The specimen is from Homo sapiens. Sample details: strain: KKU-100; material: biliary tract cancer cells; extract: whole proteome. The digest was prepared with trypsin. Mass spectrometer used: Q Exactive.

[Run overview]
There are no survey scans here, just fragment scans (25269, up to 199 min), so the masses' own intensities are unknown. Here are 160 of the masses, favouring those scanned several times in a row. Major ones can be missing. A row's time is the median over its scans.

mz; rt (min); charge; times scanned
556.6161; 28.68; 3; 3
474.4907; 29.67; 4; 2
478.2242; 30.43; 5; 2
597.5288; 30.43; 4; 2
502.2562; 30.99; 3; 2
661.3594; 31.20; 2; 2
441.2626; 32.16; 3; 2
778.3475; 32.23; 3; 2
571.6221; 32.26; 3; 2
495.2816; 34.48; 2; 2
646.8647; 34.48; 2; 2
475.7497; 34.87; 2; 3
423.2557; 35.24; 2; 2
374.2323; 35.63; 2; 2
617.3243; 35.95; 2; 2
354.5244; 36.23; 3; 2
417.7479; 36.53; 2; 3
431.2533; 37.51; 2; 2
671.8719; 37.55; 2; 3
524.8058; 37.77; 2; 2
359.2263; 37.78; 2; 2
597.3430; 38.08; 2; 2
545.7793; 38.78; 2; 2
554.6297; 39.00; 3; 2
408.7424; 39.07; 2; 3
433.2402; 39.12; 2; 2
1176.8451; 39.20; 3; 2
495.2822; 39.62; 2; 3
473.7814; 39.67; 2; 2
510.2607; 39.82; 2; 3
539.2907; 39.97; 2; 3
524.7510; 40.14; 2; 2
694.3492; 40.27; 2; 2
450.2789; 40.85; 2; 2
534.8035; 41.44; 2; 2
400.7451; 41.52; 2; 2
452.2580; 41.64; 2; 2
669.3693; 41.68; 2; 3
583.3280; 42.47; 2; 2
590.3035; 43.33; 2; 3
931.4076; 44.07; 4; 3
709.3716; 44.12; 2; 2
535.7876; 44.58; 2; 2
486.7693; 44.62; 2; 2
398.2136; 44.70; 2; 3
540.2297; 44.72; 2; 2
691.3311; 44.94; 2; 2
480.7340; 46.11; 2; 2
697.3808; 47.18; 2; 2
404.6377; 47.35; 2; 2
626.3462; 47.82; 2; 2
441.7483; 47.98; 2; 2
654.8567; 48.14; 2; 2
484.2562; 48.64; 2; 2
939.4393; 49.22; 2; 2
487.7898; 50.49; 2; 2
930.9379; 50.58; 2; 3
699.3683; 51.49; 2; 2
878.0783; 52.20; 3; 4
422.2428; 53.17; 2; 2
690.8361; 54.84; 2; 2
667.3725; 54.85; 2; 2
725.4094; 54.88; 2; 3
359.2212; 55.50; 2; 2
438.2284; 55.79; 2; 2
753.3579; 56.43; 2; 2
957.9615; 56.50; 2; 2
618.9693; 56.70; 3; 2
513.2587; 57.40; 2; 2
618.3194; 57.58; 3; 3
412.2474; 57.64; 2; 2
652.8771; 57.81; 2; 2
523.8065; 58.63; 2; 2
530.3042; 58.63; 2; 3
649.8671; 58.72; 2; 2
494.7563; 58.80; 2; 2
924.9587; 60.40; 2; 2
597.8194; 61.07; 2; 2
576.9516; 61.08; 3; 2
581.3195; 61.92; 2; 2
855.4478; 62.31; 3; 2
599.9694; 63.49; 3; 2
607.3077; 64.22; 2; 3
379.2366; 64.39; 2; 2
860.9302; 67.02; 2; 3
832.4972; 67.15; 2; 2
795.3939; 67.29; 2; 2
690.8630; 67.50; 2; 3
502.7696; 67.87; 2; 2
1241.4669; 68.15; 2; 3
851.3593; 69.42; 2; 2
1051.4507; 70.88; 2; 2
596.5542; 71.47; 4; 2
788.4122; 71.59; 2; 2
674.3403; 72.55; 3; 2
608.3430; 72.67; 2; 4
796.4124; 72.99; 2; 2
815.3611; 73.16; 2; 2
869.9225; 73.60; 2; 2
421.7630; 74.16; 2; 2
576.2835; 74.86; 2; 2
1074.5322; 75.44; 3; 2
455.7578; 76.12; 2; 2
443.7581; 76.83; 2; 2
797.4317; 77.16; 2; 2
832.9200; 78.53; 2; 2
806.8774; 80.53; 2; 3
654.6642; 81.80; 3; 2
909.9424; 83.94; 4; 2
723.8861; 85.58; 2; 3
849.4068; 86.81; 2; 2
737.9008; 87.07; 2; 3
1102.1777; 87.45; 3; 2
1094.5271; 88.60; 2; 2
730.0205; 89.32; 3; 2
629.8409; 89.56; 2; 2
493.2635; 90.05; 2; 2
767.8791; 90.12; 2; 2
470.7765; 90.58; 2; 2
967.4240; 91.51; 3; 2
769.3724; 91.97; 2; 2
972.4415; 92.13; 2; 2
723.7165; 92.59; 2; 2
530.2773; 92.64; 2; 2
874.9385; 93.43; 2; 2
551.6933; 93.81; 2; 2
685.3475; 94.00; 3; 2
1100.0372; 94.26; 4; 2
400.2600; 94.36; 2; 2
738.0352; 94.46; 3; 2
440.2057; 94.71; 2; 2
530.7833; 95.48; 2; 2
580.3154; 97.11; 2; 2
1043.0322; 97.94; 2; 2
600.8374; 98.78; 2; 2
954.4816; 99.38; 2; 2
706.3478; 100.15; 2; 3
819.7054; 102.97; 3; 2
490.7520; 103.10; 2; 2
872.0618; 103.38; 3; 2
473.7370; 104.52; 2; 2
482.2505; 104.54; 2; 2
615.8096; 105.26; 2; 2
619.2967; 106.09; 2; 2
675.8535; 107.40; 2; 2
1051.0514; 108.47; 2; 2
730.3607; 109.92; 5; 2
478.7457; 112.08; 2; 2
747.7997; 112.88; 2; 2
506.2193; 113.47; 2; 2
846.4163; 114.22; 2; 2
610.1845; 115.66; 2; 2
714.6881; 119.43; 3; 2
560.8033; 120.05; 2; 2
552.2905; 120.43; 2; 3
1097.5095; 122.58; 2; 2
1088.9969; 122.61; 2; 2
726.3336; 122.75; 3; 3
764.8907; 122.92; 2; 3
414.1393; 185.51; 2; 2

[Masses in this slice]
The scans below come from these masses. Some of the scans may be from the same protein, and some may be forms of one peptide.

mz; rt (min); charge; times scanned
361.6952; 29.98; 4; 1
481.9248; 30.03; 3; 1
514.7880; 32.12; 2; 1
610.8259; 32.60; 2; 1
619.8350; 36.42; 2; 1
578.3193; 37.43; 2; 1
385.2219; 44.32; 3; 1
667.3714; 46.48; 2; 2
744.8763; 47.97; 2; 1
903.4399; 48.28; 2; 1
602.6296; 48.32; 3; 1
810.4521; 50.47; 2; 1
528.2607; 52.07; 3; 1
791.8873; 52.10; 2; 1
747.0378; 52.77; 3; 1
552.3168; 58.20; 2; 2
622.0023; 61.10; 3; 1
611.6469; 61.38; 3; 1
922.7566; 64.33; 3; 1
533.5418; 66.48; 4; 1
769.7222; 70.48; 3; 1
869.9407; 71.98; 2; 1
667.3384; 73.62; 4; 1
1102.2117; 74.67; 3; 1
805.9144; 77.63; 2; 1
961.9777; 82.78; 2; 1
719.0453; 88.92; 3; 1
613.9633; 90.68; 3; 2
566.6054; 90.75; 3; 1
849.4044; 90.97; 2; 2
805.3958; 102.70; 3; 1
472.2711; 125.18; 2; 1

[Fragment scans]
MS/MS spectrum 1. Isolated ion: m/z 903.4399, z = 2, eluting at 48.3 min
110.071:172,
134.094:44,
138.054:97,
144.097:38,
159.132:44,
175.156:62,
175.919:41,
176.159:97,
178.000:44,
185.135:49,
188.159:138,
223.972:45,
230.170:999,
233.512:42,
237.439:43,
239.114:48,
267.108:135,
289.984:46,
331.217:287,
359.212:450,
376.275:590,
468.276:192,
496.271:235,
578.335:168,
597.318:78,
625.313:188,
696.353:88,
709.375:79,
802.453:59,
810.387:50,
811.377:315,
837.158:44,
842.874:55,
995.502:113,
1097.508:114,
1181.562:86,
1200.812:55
Match: [TMT6plex]-EHEADTANMSDK[TMT6plex] (99%)
Annotated peaks: 110.071 (imm H) | 230.170 (cleaved tag) | 239.114 (int(HE-CO)) | 267.108 (int(HE)) | 331.217 (a1) | 359.212 (b1) | 376.275 (y1) | 468.276 (a2) | 496.271 (b2) | 578.335 (y3) | 597.318 (a3) | 625.313 (b3) | 696.353 (b4) | 709.375 (y4) | 811.377 (b5) | 995.502 (y7) | 1097.508 (b8) | 1181.562 (y9)

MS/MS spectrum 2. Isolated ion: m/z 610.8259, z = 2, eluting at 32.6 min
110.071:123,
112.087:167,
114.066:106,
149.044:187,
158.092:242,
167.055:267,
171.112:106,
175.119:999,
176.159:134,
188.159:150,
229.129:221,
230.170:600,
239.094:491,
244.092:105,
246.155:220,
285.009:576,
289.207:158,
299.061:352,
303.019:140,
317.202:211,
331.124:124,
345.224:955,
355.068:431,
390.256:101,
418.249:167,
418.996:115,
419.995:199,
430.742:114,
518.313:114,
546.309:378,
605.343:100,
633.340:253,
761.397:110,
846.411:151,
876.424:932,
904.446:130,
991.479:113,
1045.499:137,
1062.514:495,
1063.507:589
Match: [TMT6plex]-STQSQDVAR (99%)
Annotated peaks: 112.087 (imm R-NH3) | 158.092 (y1-NH3) | 171.112 (int(VA)) | 175.119 (y1) | 229.129 (y2-NH3) | 230.170 (cleaved tag) | 244.092 (int(QD)) | 246.155 (y2) | 289.207 (a1) | 317.202 (b1) | 331.124 (int(SQD)) | 345.224 (y3) | 390.256 (a2) | 418.249 (b2) | 518.313 (a3) | 546.309 (b3) | 605.343 (a4) | 633.340 (b4) | 761.397 (b5) | 876.424 (b6) | 904.446 (y8)

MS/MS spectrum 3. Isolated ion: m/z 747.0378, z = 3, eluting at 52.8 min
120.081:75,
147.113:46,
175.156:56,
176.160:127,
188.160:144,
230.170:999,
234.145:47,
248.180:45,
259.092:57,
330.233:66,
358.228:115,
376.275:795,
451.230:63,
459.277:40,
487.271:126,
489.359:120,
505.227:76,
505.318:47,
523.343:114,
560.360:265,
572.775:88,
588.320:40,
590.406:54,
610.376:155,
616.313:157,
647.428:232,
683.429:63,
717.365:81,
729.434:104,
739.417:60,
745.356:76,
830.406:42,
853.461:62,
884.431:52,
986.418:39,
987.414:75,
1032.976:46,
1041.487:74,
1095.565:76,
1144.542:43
Match: [TMT6plex]-QEEERQDGGQNESFK[TMT6plex] (99%)
Annotated peaks: 120.081 (imm F) | 230.170 (cleaved tag) | 259.092 (int(EE)) | 330.233 (a1) | 358.228 (b1) | 376.275 (y1) | 451.230 (b5^2) | 459.277 (a2) | 487.271 (b2) | 523.343 (y2) | 572.775 (b7^2) | 588.320 (a3) | 610.376 (y3) | 616.313 (b3) | 717.365 (a4) | 739.417 (y4) | 745.356 (b4) | 853.461 (y5) | 884.431 (b5-NH3) | 1095.565 (y8) | 1144.542 (b7)

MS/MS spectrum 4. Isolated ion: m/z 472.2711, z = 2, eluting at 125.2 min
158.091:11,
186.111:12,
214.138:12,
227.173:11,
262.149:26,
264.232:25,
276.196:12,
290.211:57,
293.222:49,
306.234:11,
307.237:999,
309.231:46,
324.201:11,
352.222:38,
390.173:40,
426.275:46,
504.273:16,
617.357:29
Match: unidentified

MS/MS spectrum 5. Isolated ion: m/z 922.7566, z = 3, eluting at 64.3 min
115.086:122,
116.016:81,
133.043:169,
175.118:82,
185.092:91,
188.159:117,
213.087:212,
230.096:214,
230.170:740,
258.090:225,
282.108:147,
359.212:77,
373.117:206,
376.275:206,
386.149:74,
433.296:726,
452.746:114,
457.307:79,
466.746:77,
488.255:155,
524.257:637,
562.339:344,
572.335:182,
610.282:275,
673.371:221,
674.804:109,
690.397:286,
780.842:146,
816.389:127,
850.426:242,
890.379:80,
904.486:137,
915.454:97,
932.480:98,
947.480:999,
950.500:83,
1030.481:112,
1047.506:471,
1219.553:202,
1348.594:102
Match: [TMT6plex]-ARDC[Carbamidomethyl]TVN[Deamidated]GDEPDC[Carbamidomethyl]VPC[Carbamidomethyl]QEGK[TMT6plex] (99%)
Annotated peaks: 133.043 (imm C(cam)) | 185.092 (int(PD-CO)) | 213.087 (int(PD)) | 230.096 (int(PC[Carbamidomethyl]-CO)) | 230.170 (cleaved tag) | 258.090 (int(PC[Carbamidomethyl])) | 373.117 (int(PDC[Carbamidomethyl])) | 376.275 (y1) | 386.149 (int(PC[Carbamidomethyl]Q)) | 433.296 (y2) | 457.307 (b2) | 466.746 (b6^2) | 524.257 (b7^2) | 562.339 (y3) | 572.335 (b3) | 610.282 (b9^2) | 673.371 (y4-NH3) | 674.804 (b10^2) | 690.397 (y4) | 780.842 (b12^2) | 816.389 (b5-NH3) | 850.426 (y5) | 904.486 (a6) | 915.454 (b6-NH3) | 932.480 (b6) | 947.480 (y6) | 1030.481 (b7-NH3) | 1047.506 (b7) | 1219.553 (b9) | 1348.594 (b10)

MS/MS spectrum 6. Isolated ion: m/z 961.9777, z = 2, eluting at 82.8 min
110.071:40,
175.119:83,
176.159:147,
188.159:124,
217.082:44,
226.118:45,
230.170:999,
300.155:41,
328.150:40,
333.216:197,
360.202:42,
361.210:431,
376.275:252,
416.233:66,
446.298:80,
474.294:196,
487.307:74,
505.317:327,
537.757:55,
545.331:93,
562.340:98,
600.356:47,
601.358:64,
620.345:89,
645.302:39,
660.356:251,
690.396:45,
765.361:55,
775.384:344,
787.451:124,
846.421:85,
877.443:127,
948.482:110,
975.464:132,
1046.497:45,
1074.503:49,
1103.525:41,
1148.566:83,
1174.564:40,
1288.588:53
Match: [TMT6plex]-MLADDAEAGAEDEK[TMT6plex] (99%)
Annotated peaks: 230.170 (cleaved tag) | 300.155 (int(LAD)) | 333.216 (a1) | 361.210 (b1) | 376.275 (y1) | 446.298 (a2) | 474.294 (b2) | 487.307 (y2-H2O) | 505.317 (y2) | 545.331 (b3) | 620.345 (y3) | 660.356 (b4) | 775.384 (b5) | 846.421 (b6) | 877.443 (y6) | 948.482 (y7) | 975.464 (b7) | 1046.497 (b8) | 1103.525 (b9) | 1148.566 (y9) | 1174.564 (b10)

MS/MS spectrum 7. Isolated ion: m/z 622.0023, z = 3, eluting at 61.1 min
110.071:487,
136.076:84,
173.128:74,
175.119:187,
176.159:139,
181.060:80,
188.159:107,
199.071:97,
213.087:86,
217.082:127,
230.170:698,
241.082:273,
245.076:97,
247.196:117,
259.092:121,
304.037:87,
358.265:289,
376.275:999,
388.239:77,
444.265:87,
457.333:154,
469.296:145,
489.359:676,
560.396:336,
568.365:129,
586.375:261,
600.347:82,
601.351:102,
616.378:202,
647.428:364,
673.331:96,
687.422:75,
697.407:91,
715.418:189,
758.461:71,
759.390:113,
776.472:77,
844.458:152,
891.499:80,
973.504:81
Match: K[TMT6plex]VEEEEDESALK[TMT6plex] (90%); [TMT6plex]-KVEEEEDESALK[TMT6plex] (5%)
Localization is not certain.
Annotated peaks (top candidate): 199.071 (int(ES-H2O)) | 217.082 (int(ES)) | 230.170 (cleaved tag) | 241.082 (int(EE-H2O)) | 245.076 (int(ED)) | 259.092 (int(EE)) | 358.265 (y1-H2O) | 376.275 (y1) | 457.333 (b2) | 489.359 (y2) | 560.396 (y3) | 568.365 (b3-H2O) | 586.375 (b3) | 647.428 (y4) | 687.422 (a4) | 697.407 (b4-H2O) | 715.418 (b4) | 758.461 (y5-H2O) | 776.472 (y5) | 844.458 (b5) | 891.499 (y6) | 973.504 (b6)

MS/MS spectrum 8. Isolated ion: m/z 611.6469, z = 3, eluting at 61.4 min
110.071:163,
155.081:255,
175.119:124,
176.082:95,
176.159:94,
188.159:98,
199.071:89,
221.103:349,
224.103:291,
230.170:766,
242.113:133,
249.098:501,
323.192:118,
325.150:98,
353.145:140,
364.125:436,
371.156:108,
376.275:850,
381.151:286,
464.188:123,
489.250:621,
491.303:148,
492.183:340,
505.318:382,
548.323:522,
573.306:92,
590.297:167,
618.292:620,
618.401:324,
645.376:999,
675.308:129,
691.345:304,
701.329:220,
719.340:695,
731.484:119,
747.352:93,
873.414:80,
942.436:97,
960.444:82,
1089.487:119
Match: [TMT6plex]-SGDETPGSEVPGDK[TMT6plex] (99%)
Annotated peaks: 155.081 (int(PG)) | 224.103 (int(PGS-H2O)) | 230.170 (cleaved tag) | 242.113 (int(PGS)) | 323.192 (y4^2) | 371.156 (int(PGSE)) | 376.275 (y1) | 489.250 (b3) | 491.303 (y2) | 548.323 (y3) | 590.297 (a4) | 618.292 (b4) | 645.376 (y4) | 691.345 (a5) | 701.329 (b5-H2O) | 719.340 (b5) | 873.414 (b7) | 942.436 (b8-H2O) | 960.444 (b8) | 1089.487 (b9)

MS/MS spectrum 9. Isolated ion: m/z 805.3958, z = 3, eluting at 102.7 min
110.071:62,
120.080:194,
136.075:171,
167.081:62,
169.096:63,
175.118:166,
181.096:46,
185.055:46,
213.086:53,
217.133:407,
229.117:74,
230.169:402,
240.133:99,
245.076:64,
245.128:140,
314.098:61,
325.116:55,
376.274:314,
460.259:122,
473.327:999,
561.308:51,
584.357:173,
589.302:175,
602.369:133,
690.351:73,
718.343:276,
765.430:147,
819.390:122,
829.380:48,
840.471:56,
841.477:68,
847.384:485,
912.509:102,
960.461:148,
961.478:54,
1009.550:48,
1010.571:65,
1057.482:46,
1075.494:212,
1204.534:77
Match: [TMT6plex]-TEEEELDESNPFYEPK[TMT6plex] (99%)
Annotated peaks: 120.080 (imm F) | 136.075 (imm Y) | 217.133 (int(PF-CO)) | 229.117 (int(LD)) | 230.169 (cleaved tag) | 245.076 (int(DE)) | 245.128 (int(PF)) | 376.274 (y1) | 460.259 (b2) | 473.327 (y2) | 561.308 (a3) | 584.357 (y3-H2O) | 589.302 (b3) | 602.369 (y3) | 690.351 (a4) | 718.343 (b4) | 765.430 (y4) | 819.390 (a5) | 829.380 (b5-H2O) | 847.384 (b5) | 960.461 (b6) | 1009.550 (y6) | 1057.482 (b7-H2O) | 1075.494 (b7) | 1204.534 (b8)

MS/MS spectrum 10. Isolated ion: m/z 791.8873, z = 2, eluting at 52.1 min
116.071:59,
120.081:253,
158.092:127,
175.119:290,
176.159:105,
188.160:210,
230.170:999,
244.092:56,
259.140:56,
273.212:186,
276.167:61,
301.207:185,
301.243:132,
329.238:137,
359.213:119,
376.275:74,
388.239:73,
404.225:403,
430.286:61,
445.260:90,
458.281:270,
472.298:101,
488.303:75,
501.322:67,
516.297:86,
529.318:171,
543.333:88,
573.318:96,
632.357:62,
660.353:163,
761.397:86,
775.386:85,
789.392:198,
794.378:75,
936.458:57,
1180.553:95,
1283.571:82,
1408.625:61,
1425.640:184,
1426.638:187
Match: [TMT6plex]-ASGAGSEFQDQTR (99%)
Annotated peaks: 120.081 (imm F) | 158.092 (y1-NH3) | 175.119 (y1) | 230.170 (cleaved tag) | 244.092 (int(QD)) | 259.140 (y2-NH3) | 273.212 (a1) | 276.167 (y2) | 301.207 (b1) | 388.239 (b2) | 404.225 (y3) | 445.260 (b3) | 488.303 (a4) | 516.297 (b4) | 573.318 (b5) | 632.357 (a6) | 660.353 (b6) | 761.397 (a7) | 789.392 (b7) | 794.378 (y6) | 936.458 (b8)

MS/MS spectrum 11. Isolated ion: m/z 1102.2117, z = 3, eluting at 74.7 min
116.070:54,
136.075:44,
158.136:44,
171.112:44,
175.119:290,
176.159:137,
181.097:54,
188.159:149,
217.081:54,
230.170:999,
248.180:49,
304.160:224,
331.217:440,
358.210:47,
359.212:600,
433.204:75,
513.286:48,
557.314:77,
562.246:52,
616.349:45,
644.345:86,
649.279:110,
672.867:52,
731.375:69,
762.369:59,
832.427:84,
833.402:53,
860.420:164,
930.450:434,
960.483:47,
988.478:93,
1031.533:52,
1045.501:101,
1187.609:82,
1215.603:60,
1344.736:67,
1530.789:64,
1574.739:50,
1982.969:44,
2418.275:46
Match: [TMT6plex]-EPTSSEQGGLEGSGSAAGEGK[TMT6plex]PALSEEER (99%)
Annotated peaks: 171.112 (int(GL)) | 175.119 (y1) | 217.081 (int(SE)) | 230.170 (cleaved tag) | 304.160 (y2) | 331.217 (a1) | 359.212 (b1) | 433.204 (y3) | 557.314 (b3) | 562.246 (y4) | 616.349 (a4) | 644.345 (b4) | 649.279 (y5) | 672.867 (y10^2) | 731.375 (b5) | 762.369 (y6) | 832.427 (a6) | 833.402 (y7) | 860.420 (b6) | 930.450 (y8) | 960.483 (a7) | 988.478 (b7) | 1045.501 (b8) | 1187.609 (a10) | 1215.603 (b10) | 1344.736 (y10) | 1530.789 (y12)

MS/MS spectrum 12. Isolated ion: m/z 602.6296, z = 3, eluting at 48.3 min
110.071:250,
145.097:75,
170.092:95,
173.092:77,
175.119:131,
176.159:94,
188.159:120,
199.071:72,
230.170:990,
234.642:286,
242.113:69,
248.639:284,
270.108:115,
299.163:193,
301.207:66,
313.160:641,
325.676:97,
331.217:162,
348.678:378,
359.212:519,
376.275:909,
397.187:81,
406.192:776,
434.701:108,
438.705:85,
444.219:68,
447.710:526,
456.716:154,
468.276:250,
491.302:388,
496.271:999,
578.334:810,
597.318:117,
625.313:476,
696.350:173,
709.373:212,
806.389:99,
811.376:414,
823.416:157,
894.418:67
The same neutral mass as scan 1, in a different charge state and at about the same time. The peaks in common include scan 1's b1, b2, b3, b4, b5, y1, y3 and y4.
Match: [TMT6plex]-EHEADTANMSDK[TMT6plex] (99%)
Annotated peaks: 110.071 (imm H) | 145.097 (int(TA-CO)) | 173.092 (int(TA)) | 230.170 (cleaved tag) | 248.639 (b2^2) | 313.160 (b3^2) | 331.217 (a1) | 348.678 (b4^2) | 359.212 (b1) | 376.275 (y1) | 397.187 (b5-H2O^2) | 406.192 (b5^2) | 447.710 (b6-H2O^2) | 456.716 (b6^2) | 468.276 (a2) | 491.302 (y2) | 496.271 (b2) | 578.334 (y3) | 597.318 (a3) | 625.313 (b3) | 696.350 (b4) | 709.373 (y4) | 806.389 (y5-NH3) | 811.376 (b5) | 823.416 (y5) | 894.418 (b6-H2O)

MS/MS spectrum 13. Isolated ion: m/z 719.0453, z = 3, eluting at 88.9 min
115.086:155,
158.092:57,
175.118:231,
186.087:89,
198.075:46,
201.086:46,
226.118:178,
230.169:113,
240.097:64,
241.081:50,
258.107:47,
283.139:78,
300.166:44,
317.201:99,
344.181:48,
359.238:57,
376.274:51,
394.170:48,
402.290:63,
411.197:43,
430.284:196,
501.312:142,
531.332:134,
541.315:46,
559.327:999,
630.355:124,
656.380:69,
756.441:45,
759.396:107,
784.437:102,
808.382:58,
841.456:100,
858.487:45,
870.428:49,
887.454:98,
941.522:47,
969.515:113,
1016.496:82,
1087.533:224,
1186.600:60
Match: [TMT6plex]-SLEPQGQVAEQEEAAALR (99%)
Annotated peaks: 158.092 (y1-NH3) | 175.118 (y1) | 186.087 (int(QG)) | 201.086 (int(AE)) | 226.118 (int(PQ)) | 230.169 (cleaved tag) | 240.097 (int(EQ-H2O)) | 258.107 (int(EQ)) | 283.139 (int(PQG)) | 317.201 (b1) | 359.238 (y3) | 402.290 (a2) | 411.197 (int(PQGQ)) | 430.284 (b2) | 501.312 (y5) | 531.332 (a3) | 541.315 (b3-H2O) | 559.327 (b3) | 630.355 (y6) | 656.380 (b4) | 756.441 (a5) | 759.396 (y7) | 784.437 (b5) | 841.456 (b6) | 870.428 (y8-NH3) | 887.454 (y8) | 941.522 (a7) | 969.515 (b7) | 1016.496 (y9) | 1087.533 (y10) | 1186.600 (y11)

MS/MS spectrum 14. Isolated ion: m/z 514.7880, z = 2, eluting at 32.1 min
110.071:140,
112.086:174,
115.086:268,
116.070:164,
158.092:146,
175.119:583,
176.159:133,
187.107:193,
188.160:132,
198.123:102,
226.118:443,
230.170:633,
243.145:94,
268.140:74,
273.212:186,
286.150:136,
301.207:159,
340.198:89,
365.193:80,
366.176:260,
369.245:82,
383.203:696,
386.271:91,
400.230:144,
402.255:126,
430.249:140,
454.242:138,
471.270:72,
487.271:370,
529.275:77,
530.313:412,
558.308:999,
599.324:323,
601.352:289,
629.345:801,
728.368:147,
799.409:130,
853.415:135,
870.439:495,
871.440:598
Match: [TMT6plex]-AEGAAPQR (99%)
Annotated peaks: 112.086 (imm R-NH3) | 158.092 (y1-NH3) | 175.119 (y1) | 198.123 (int(PQ-CO)) | 226.118 (int(PQ)) | 230.170 (cleaved tag) | 273.212 (a1) | 286.150 (y2-NH3) | 301.207 (b1) | 383.203 (y3-NH3) | 400.230 (y3) | 402.255 (a2) | 430.249 (b2) | 454.242 (y4-NH3) | 471.270 (y4) | 487.271 (b3) | 530.313 (a4) | 558.308 (b4) | 599.324 (y6) | 601.352 (a5) | 629.345 (b5) | 728.368 (y7)

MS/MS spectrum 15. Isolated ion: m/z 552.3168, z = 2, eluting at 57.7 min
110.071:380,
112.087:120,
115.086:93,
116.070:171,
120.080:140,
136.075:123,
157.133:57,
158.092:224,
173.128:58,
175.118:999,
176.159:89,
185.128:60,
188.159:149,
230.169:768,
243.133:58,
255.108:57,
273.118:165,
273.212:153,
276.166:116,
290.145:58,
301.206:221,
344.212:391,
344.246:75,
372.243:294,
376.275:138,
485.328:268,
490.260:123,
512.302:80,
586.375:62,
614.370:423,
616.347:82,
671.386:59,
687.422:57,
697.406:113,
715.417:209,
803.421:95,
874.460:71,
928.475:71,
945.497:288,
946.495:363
Match: [TMT6plex]-AALETVDR (99%)
Annotated peaks: 112.087 (imm R-NH3) | 157.133 (int(AL-CO)) | 158.092 (y1-NH3) | 175.118 (y1) | 185.128 (int(AL)) | 230.169 (cleaved tag) | 243.133 (int(LE)) | 273.118 (y2-NH3) | 273.212 (a1) | 290.145 (y2) | 301.206 (b1) | 344.246 (a2) | 372.243 (b2) | 485.328 (b3) | 490.260 (y4) | 586.375 (a4) | 614.370 (b4) | 687.422 (a5) | 697.406 (b5-H2O) | 715.417 (b5) | 803.421 (y7)

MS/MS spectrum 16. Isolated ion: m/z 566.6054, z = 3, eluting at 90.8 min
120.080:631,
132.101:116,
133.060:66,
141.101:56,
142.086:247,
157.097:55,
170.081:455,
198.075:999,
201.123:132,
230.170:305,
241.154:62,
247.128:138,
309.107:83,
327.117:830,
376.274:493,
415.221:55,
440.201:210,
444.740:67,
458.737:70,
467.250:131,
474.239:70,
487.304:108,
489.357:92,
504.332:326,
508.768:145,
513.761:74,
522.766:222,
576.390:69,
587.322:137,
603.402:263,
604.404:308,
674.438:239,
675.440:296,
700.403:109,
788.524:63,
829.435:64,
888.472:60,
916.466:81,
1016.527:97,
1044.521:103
Match: [TMT6plex]-RAGGEESQFEMDI (99%)
Annotated peaks: 120.080 (imm F) | 132.101 (y1) | 230.170 (cleaved tag) | 247.128 (y2) | 415.221 (b6^2) | 458.737 (b7^2) | 513.761 (b8-H2O^2) | 522.766 (b8^2) | 829.435 (b6) | 888.472 (a7) | 916.466 (b7) | 1016.527 (a8) | 1044.521 (b8)

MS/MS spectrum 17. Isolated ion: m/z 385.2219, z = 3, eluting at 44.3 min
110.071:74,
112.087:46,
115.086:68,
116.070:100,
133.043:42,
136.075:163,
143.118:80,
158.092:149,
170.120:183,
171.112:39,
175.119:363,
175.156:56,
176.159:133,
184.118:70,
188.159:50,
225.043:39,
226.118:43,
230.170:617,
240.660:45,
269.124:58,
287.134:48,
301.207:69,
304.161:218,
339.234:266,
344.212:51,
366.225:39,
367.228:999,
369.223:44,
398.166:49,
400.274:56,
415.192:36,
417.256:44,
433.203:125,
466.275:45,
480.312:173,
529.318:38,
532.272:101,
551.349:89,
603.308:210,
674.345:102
Match: [TMT6plex]-HLAAVEER (99%)
Annotated peaks: 110.071 (imm H) | 112.087 (imm R-NH3) | 143.118 (int(AV-CO)) | 158.092 (y1-NH3) | 171.112 (int(AV)) | 175.119 (y1) | 184.118 (b1^2) | 230.170 (cleaved tag) | 240.660 (b2^2) | 287.134 (y2-NH3) | 304.161 (y2) | 339.234 (a1) | 367.228 (b1) | 415.192 (y3-H2O) | 433.203 (y3) | 480.312 (b2) | 532.272 (y4) | 551.349 (b3) | 603.308 (y5) | 674.345 (y6)

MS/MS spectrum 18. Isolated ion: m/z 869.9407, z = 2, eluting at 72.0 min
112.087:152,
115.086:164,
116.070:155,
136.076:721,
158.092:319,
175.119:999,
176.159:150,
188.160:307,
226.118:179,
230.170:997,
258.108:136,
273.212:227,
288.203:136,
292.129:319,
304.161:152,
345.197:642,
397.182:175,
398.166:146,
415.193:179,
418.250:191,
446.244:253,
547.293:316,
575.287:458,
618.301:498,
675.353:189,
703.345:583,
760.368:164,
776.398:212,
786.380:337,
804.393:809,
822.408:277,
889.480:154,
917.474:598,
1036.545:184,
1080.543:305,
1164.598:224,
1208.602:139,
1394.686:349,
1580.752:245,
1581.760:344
Match: [TMT6plex]-DTEQTLYQVQER (99%)
Annotated peaks: 112.087 (imm R-NH3) | 136.076 (imm Y) | 158.092 (y1-NH3) | 175.119 (y1) | 230.170 (cleaved tag) | 258.108 (int(EQ)) | 292.129 (int(YQ)) | 304.161 (y2) | 345.197 (b1) | 415.193 (y3-NH3) | 418.250 (a2) | 446.244 (b2) | 547.293 (a3) | 575.287 (b3) | 675.353 (a4) | 703.345 (b4) | 776.398 (a5) | 786.380 (b5-H2O) | 804.393 (b5) | 822.408 (y6) | 889.480 (a6) | 917.474 (b6) | 1036.545 (y8) | 1080.543 (b7) | 1164.598 (y9) | 1208.602 (b8) | 1394.686 (y11)

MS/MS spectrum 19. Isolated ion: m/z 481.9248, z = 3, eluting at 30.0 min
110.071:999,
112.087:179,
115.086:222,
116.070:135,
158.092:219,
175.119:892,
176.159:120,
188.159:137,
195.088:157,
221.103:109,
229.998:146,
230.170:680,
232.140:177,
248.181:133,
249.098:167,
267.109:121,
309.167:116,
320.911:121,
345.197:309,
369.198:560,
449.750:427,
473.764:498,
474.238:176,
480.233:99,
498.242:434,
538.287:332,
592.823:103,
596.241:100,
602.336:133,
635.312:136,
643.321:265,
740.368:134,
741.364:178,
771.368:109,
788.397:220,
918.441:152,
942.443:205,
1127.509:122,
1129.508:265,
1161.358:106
Match: [TMT6plex]-DEK[TMT6plex]DEHGR (99%)
Annotated peaks: 110.071 (imm H) | 112.087 (imm R-NH3) | 158.092 (y1-NH3) | 175.119 (y1) | 195.088 (int(HG)) | 230.170 (cleaved tag) | 232.140 (y2) | 249.098 (int(EH-H2O)) | 267.109 (int(EH)) | 345.197 (b1) | 369.198 (y3) | 473.764 (b4^2) | 474.238 (b2) | 480.233 (y4-H2O) | 498.242 (y4) | 538.287 (b5^2) | 596.241 (y5-NH3) | 602.336 (int(EK[TMT6plex]D))

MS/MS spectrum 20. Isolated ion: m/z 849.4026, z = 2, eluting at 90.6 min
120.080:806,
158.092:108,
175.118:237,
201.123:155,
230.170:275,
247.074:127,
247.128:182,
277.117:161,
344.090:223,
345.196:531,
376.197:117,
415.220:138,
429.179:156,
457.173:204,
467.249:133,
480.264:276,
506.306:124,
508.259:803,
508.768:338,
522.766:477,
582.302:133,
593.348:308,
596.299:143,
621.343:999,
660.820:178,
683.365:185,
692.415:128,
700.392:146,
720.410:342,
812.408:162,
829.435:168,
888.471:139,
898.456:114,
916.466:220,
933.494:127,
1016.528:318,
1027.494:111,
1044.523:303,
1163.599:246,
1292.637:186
Same neutral mass as scan 16, at another charge and at about the same time. The peaks in common include scan 16's b6, b6^2, b7, b8, b8^2 and y2.
Match: [TMT6plex]-RAGGEESQFEMDI (99%)
Annotated peaks: 120.080 (imm F) | 230.170 (cleaved tag) | 247.128 (y2) | 415.220 (b6^2) | 522.766 (b8^2) | 596.299 (b9^2) | 660.820 (b10^2) | 683.365 (b5-NH3) | 700.392 (b5) | 812.408 (b6-NH3) | 829.435 (b6) | 888.471 (a7) | 898.456 (b7-H2O) | 916.466 (b7) | 1016.528 (a8) | 1027.494 (b8-NH3) | 1044.523 (b8)

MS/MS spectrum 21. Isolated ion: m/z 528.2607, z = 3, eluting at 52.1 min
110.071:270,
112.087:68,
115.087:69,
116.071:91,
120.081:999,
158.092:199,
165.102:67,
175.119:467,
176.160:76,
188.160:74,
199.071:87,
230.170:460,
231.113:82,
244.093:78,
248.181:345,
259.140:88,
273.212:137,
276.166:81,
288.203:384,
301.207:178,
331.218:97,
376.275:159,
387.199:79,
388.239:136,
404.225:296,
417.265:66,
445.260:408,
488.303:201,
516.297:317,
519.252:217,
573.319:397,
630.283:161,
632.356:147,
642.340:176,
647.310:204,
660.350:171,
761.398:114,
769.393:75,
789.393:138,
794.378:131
Same neutral mass as scan 10, at another charge and at about the same time. The peaks in common include that scan's b4, b5, b6, b7, y1, y2, y3 and y6.
Match: [TMT6plex]-ASGAGSEFQDQTR (99%)
Annotated peaks: 112.087 (imm R-NH3) | 120.081 (imm F) | 158.092 (y1-NH3) | 175.119 (y1) | 230.170 (cleaved tag) | 244.093 (int(QD)) | 259.140 (y2-NH3) | 273.212 (a1) | 276.166 (y2) | 301.207 (b1) | 387.199 (y3-NH3) | 388.239 (b2) | 404.225 (y3) | 417.265 (a3) | 445.260 (b3) | 488.303 (a4) | 516.297 (b4) | 519.252 (y4) | 573.319 (b5) | 630.283 (y5-NH3) | 632.356 (a6) | 642.340 (b6-H2O) | 647.310 (y5) | 660.350 (b6) | 761.398 (a7) | 789.393 (b7) | 794.378 (y6)

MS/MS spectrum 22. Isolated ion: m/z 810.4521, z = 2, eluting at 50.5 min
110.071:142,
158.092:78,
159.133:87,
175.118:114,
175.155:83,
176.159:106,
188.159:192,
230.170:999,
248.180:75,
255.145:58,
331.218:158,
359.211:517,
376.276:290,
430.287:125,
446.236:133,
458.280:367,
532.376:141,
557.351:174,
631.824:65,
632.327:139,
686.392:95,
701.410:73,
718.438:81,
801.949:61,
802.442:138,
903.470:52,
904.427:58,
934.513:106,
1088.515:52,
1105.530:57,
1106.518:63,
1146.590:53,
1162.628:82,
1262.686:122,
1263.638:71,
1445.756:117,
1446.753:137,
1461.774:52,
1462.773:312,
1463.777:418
Match: [TMT6plex]-EVVESEGERK[TMT6plex] (99%)
Annotated peaks: 230.170 (cleaved tag) | 331.218 (a1) | 359.211 (b1) | 376.276 (y1) | 430.287 (a2) | 458.280 (b2) | 532.376 (y2) | 557.351 (b3) | 686.392 (b4) | 701.410 (y4-NH3) | 718.438 (y4) | 801.949 (parent-NH3^2) | 934.513 (y6) | 1162.628 (y8)

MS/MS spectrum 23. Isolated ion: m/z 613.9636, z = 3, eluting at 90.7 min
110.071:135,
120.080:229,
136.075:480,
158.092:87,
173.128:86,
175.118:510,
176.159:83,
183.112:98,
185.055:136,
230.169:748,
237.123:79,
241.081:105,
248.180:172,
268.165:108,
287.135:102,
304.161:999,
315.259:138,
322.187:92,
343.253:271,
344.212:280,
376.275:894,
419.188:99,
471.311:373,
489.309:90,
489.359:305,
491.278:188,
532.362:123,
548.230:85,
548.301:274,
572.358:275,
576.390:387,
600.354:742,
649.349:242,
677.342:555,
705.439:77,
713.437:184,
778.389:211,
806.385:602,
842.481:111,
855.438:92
Match: [TMT6plex]-LQELEGTYEEN[Deamidated]ER (99%)
Annotated peaks: 136.075 (imm Y) | 158.092 (y1-NH3) | 175.118 (y1) | 230.169 (cleaved tag) | 287.135 (y2-NH3) | 304.161 (y2) | 315.259 (a1) | 343.253 (b1) | 419.188 (y3) | 471.311 (b2) | 548.230 (y4) | 572.358 (a3) | 600.354 (b3) | 713.437 (b4) | 842.481 (b5)

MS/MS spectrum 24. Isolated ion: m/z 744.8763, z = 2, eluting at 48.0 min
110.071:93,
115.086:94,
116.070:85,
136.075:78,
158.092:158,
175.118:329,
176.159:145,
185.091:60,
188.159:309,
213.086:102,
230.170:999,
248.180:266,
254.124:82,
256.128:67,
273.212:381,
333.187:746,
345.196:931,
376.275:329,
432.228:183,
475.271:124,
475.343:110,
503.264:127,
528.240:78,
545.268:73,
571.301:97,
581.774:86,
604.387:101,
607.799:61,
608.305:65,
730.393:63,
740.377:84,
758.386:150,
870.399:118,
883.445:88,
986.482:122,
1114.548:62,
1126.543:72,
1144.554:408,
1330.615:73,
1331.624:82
Match: [TMT6plex]-N[Deamidated]SAPASVSPDGTR (99%)
Annotated peaks: 158.092 (y1-NH3) | 175.118 (y1) | 185.091 (int(SP)) | 213.086 (int(PD)) | 230.170 (cleaved tag) | 256.128 (int(SAP)) | 333.187 (y3) | 345.196 (b1) | 432.228 (b2) | 475.271 (a3) | 503.264 (b3) | 528.240 (y5-NH3) | 545.268 (y5) | 730.393 (a6) | 740.377 (b6-H2O) | 758.386 (b6) | 986.482 (y10) | 1126.543 (y12-H2O) | 1144.554 (y12)

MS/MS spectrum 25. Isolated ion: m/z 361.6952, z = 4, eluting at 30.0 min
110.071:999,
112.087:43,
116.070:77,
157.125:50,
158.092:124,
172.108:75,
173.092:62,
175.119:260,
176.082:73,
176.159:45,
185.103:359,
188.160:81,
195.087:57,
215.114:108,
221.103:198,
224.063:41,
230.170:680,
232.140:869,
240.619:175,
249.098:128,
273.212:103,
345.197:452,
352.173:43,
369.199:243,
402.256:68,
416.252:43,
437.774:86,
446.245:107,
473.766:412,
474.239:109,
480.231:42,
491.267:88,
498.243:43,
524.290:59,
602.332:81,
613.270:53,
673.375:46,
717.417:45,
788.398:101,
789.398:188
Same neutral mass as scan 19, at another charge and at about the same time. Shared peaks include that scan's b1, b2, b4^2, y1, y2, y3 and y4.
Match: [TMT6plex]-DEK[TMT6plex]DEHGR (99%)
Annotated peaks: 110.071 (imm H) | 112.087 (imm R-NH3) | 158.092 (y1-NH3) | 175.119 (y1) | 185.103 (y3^2) | 195.087 (int(HG)) | 215.114 (y2-NH3) | 230.170 (cleaved tag) | 232.140 (y2) | 240.619 (y4-H2O^2) | 345.197 (b1) | 352.173 (y3-NH3) | 369.199 (y3) | 416.252 (b3^2) | 446.245 (a2) | 473.766 (b4^2) | 474.239 (b2) | 480.231 (y4-H2O) | 498.243 (y4) | 602.332 (int(EK[TMT6plex]D)) | 613.270 (y5)

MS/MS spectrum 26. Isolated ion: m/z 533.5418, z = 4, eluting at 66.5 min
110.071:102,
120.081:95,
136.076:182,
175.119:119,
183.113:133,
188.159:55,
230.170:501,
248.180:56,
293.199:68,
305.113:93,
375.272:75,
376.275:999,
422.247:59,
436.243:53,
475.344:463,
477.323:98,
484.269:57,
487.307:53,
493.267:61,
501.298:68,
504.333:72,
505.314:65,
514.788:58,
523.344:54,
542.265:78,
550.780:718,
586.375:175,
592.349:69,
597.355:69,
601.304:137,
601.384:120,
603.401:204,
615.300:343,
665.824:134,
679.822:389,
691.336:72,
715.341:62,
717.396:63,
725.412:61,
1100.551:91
Match: [TMT6plex]-RDIQENDEEAVQVK[TMT6plex] (99%)
Annotated peaks: 230.170 (cleaved tag) | 376.275 (y1) | 436.243 (b5^2) | 475.344 (y2) | 484.269 (b2-NH3) | 493.267 (b6^2) | 501.298 (b2) | 542.265 (b7-NH3^2) | 550.780 (b7^2) | 586.375 (y3-NH3) | 597.355 (b3-NH3) | 603.401 (y3) | 615.300 (b8^2) | 679.822 (b9^2) | 715.341 (b10^2) | 725.412 (b4-NH3) | 1100.551 (b7)

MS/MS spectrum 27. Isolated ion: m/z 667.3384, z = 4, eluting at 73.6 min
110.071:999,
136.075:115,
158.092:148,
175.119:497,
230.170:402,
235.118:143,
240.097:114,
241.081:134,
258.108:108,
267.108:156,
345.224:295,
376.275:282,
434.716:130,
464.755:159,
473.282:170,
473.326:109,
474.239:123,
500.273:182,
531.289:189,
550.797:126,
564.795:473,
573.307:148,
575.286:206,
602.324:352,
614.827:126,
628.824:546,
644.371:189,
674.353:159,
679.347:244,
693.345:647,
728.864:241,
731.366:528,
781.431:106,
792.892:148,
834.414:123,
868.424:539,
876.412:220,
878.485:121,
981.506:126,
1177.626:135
Match: [TMT6plex]-GLRDQEAEQEAQTIHEENIAR (99%)
Annotated peaks: 110.071 (imm H) | 158.092 (y1-NH3) | 175.119 (y1) | 230.170 (cleaved tag) | 240.097 (int(QE-H2O)) | 258.108 (int(QE)) | 267.108 (int(HE)) | 434.716 (y7^2) | 464.755 (b6^2) | 473.282 (y4) | 500.273 (b7^2) | 564.795 (b8^2) | 602.324 (y5) | 628.824 (b9^2) | 693.345 (b10^2) | 728.864 (b11^2) | 731.366 (y6) | 792.892 (b12^2) | 868.424 (y7) | 981.506 (y8)

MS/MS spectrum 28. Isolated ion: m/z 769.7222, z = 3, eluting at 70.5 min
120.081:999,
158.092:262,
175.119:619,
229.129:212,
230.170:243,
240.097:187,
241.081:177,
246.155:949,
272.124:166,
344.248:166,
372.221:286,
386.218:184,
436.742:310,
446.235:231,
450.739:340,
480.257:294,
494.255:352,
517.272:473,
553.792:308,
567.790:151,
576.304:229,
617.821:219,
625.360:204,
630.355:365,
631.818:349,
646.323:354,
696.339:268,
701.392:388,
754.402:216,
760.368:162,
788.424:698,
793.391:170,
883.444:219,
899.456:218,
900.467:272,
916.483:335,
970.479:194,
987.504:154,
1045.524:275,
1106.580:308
Match: [TMT6plex]-RQQEESFQEQSALAAEAR (99%)
Annotated peaks: 120.081 (imm F) | 158.092 (y1-NH3) | 175.119 (y1) | 229.129 (y2-NH3) | 230.170 (cleaved tag) | 246.155 (y2) | 272.124 (int(AAE)) | 386.218 (b4^2) | 446.235 (y4) | 450.739 (b5^2) | 494.255 (b6^2) | 517.272 (y5) | 567.790 (b7^2) | 625.360 (b3-NH3) | 630.355 (y6) | 631.818 (b8^2) | 696.339 (b9^2) | 701.392 (y7) | 754.402 (b4-NH3) | 760.368 (b10^2) | 788.424 (y8) | 883.444 (b5-NH3) | 899.456 (y9-NH3) | 900.467 (b5) | 916.483 (y9) | 970.479 (b6-NH3) | 987.504 (b6) | 1045.524 (y10)

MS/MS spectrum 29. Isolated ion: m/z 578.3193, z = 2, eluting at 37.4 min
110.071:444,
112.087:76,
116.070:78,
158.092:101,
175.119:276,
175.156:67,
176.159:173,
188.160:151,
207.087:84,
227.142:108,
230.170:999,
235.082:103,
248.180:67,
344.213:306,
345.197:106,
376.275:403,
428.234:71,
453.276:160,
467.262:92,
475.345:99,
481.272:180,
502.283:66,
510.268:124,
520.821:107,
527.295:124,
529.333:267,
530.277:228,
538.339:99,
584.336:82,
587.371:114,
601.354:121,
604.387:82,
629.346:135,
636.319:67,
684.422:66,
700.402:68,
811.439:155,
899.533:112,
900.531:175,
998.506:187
Match: [TMT6plex]-DGQVPPASR (65%); anything else (35%)
Annotated peaks: 112.087 (imm R-NH3) | 158.092 (y1-NH3) | 175.119 (y1) | 230.170 (cleaved tag) | 345.197 (b1) | 502.283 (a3) | 510.268 (y5-NH3) | 527.295 (y5) | 530.277 (b3) | 601.354 (a4) | 629.346 (b4) | 811.439 (y8)

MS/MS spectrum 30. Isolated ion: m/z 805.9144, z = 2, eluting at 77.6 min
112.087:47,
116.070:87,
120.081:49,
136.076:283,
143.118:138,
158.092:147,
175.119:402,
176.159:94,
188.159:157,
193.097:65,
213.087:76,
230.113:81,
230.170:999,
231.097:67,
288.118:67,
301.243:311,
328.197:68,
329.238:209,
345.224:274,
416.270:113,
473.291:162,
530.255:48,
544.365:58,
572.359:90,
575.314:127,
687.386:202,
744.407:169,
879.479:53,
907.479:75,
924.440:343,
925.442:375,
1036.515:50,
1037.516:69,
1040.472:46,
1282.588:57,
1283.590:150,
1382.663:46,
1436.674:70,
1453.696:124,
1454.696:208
Match: [TMT6plex]-VSGVDGYETEGIR (99%)
Annotated peaks: 112.087 (imm R-NH3) | 136.076 (imm Y) | 158.092 (y1-NH3) | 175.119 (y1) | 213.087 (int(ET-H2O)) | 230.170 (cleaved tag) | 231.097 (int(ET)) | 288.118 (int(TEG)) | 301.243 (a1) | 328.197 (y3-NH3) | 329.238 (b1) | 345.224 (y3) | 416.270 (b2) | 473.291 (b3) | 544.365 (a4) | 572.359 (b4) | 575.314 (y5) | 687.386 (b5) | 744.407 (b6) | 924.440 (y8) | 925.442 (y8 isotope) | 1036.515 (b8) | 1282.588 (y12)

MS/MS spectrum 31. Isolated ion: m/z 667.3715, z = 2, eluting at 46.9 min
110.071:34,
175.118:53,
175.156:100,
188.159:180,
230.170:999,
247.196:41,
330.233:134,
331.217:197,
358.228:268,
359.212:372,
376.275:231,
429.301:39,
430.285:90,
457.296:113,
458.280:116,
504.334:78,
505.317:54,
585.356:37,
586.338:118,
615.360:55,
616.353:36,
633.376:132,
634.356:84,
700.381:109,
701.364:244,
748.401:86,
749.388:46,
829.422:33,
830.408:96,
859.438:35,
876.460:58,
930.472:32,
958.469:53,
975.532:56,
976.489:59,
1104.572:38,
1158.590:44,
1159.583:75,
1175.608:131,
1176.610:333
Match: [TMT6plex]-VQENEEK[TMT6plex] (95%)
Annotated peaks: 230.170 (cleaved tag) | 376.275 (y1) | 429.301 (a2) | 457.296 (b2) | 505.317 (y2) | 586.338 (b3) | 616.353 (y3-H2O) | 634.356 (y3) | 700.381 (b4) | 748.401 (y4) | 829.422 (b5) | 859.438 (y5-H2O) | 930.472 (a6) | 958.469 (b6)

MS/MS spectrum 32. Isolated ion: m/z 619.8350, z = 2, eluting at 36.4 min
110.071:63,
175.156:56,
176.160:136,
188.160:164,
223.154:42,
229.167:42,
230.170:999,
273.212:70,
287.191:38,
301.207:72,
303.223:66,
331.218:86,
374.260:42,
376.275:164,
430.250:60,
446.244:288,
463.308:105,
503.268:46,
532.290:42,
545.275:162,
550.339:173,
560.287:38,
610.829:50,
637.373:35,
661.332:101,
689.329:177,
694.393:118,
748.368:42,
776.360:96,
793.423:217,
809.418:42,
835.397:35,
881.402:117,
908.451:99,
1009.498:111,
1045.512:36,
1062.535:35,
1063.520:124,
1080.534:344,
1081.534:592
Match: [TMT6plex]-TDGGESSK[TMT6plex] (99%)
Annotated peaks: 230.170 (cleaved tag) | 303.223 (a1) | 331.218 (b1) | 376.275 (y1) | 446.244 (b2) | 463.308 (y2) | 503.268 (b3) | 532.290 (a4) | 550.339 (y3) | 560.287 (b4) | 610.829 (parent-H2O^2) | 661.332 (a5) | 689.329 (b5) | 748.368 (a6) | 776.360 (b6) | 793.423 (y6) | 908.451 (y7)

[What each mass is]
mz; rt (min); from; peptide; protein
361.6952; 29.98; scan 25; [TMT6plex]-DEK[TMT6plex]DEHGR; HNRNPUL2
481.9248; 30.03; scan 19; [TMT6plex]-DEK[TMT6plex]DEHGR; HNRNPUL2
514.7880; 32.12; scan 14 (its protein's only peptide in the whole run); [TMT6plex]-AEGAAPQR; CYP27C1 (rests on one peptide)
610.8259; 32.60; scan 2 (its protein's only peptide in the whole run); [TMT6plex]-STQSQDVAR; BMP6 (rests on one peptide)
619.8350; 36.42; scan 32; [TMT6plex]-TDGGESSK[TMT6plex]; DDX46
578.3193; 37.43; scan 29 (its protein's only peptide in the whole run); [TMT6plex]-DGQVPPASR (uncertain); PLBD2, if the peptide is right (rests on one peptide)
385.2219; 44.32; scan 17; [TMT6plex]-HLAAVEER; SMARCC2 (or a close relative)
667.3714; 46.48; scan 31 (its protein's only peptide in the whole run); [TMT6plex]-VQENEEK[TMT6plex]; MNS1 (rests on one peptide)
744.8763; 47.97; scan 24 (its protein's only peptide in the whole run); [TMT6plex]-N[Deamidated]SAPASVSPDGTR; DOCK4 (rests on one peptide)
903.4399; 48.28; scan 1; [TMT6plex]-EHEADTANMSDK[TMT6plex]; NAA15
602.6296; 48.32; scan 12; [TMT6plex]-EHEADTANMSDK[TMT6plex]; NAA15
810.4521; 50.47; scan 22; [TMT6plex]-EVVESEGERK[TMT6plex]; SMARCC2
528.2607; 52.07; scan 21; [TMT6plex]-ASGAGSEFQDQTR; NOM1
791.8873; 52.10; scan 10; [TMT6plex]-ASGAGSEFQDQTR; NOM1
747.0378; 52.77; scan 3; [TMT6plex]-QEEERQDGGQNESFK[TMT6plex]; DDX46
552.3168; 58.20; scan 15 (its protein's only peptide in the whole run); [TMT6plex]-AALETVDR; MTOR (rests on one peptide)
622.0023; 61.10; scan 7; K[TMT6plex]VEEEEDESALK[TMT6plex] (site uncertain); MCM6
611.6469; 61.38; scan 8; [TMT6plex]-SGDETPGSEVPGDK[TMT6plex]; HNRNPUL2
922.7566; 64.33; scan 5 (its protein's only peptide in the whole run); [TMT6plex]-ARDC[Carbamidomethyl]TVN[Deamidated]GDEPDC[Carbamidomethyl]VPC[Carbamidomethyl]QEGK[TMT6plex]; FAS (rests on one peptide)
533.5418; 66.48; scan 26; [TMT6plex]-RDIQENDEEAVQVK[TMT6plex]; PSMD11
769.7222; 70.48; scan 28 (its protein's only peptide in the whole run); [TMT6plex]-RQQEESFQEQSALAAEAR; TSEN34 (rests on one peptide)
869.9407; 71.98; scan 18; [TMT6plex]-DTEQTLYQVQER; LAMB2
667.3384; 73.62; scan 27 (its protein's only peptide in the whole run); [TMT6plex]-GLRDQEAEQEAQTIHEENIAR; RPAP1 (rests on one peptide)
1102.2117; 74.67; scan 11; [TMT6plex]-EPTSSEQGGLEGSGSAAGEGK[TMT6plex]PALSEEER; UBXN1
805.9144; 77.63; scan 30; [TMT6plex]-VSGVDGYETEGIR; MCM6
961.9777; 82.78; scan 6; [TMT6plex]-MLADDAEAGAEDEK[TMT6plex]; ZC3H4
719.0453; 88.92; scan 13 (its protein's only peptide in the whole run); [TMT6plex]-SLEPQGQVAEQEEAAALR; PARP10 (rests on one peptide)
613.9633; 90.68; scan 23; [TMT6plex]-LQELEGTYEEN[Deamidated]ER; LAMB2
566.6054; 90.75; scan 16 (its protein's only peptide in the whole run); [TMT6plex]-RAGGEESQFEMDI; EIF4EBP1 (rests on one peptide)
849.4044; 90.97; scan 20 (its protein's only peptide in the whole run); [TMT6plex]-RAGGEESQFEMDI; EIF4EBP1 (rests on one peptide)
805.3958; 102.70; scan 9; [TMT6plex]-TEEEELDESNPFYEPK[TMT6plex]; EHBP1
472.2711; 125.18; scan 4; unknown; -

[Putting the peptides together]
- Scans 3 and 32: 2 peptides of Probable ATP-dependent RNA helicase DDX46 (DDX46, Q7L014). These scans cover residues 124-131 and 916-930 of its 1031 residues.
- Scans 7 and 30: 2 peptides of DNA replication licensing factor MCM6 (MCM6, Q14566). These scans cover residues 270-282 and 733-744 of its 821 residues.
- Scans 8, 19 and 25: 2 peptides of Heterogeneous nuclear ribonucleoprotein U-like protein 2 (HNRNPUL2, Q1KMD3). These scans cover residues 161-174 and 205-212 of its 747 residues.
- Scans 17 and 22: 2 peptides of SWI/SNF complex subunit SMARCC2 (SMARCC2, Q8TAQ2). These scans cover residues 837-846 and 875-882 of its 1214 residues. 1 of the peptides could also come from a close relative.
- Scans 18 and 23: 2 peptides of Laminin subunit beta-2 (LAMB2, P55268). These scans cover residues 1634-1645 and 1752-1764 of its 1798 residues.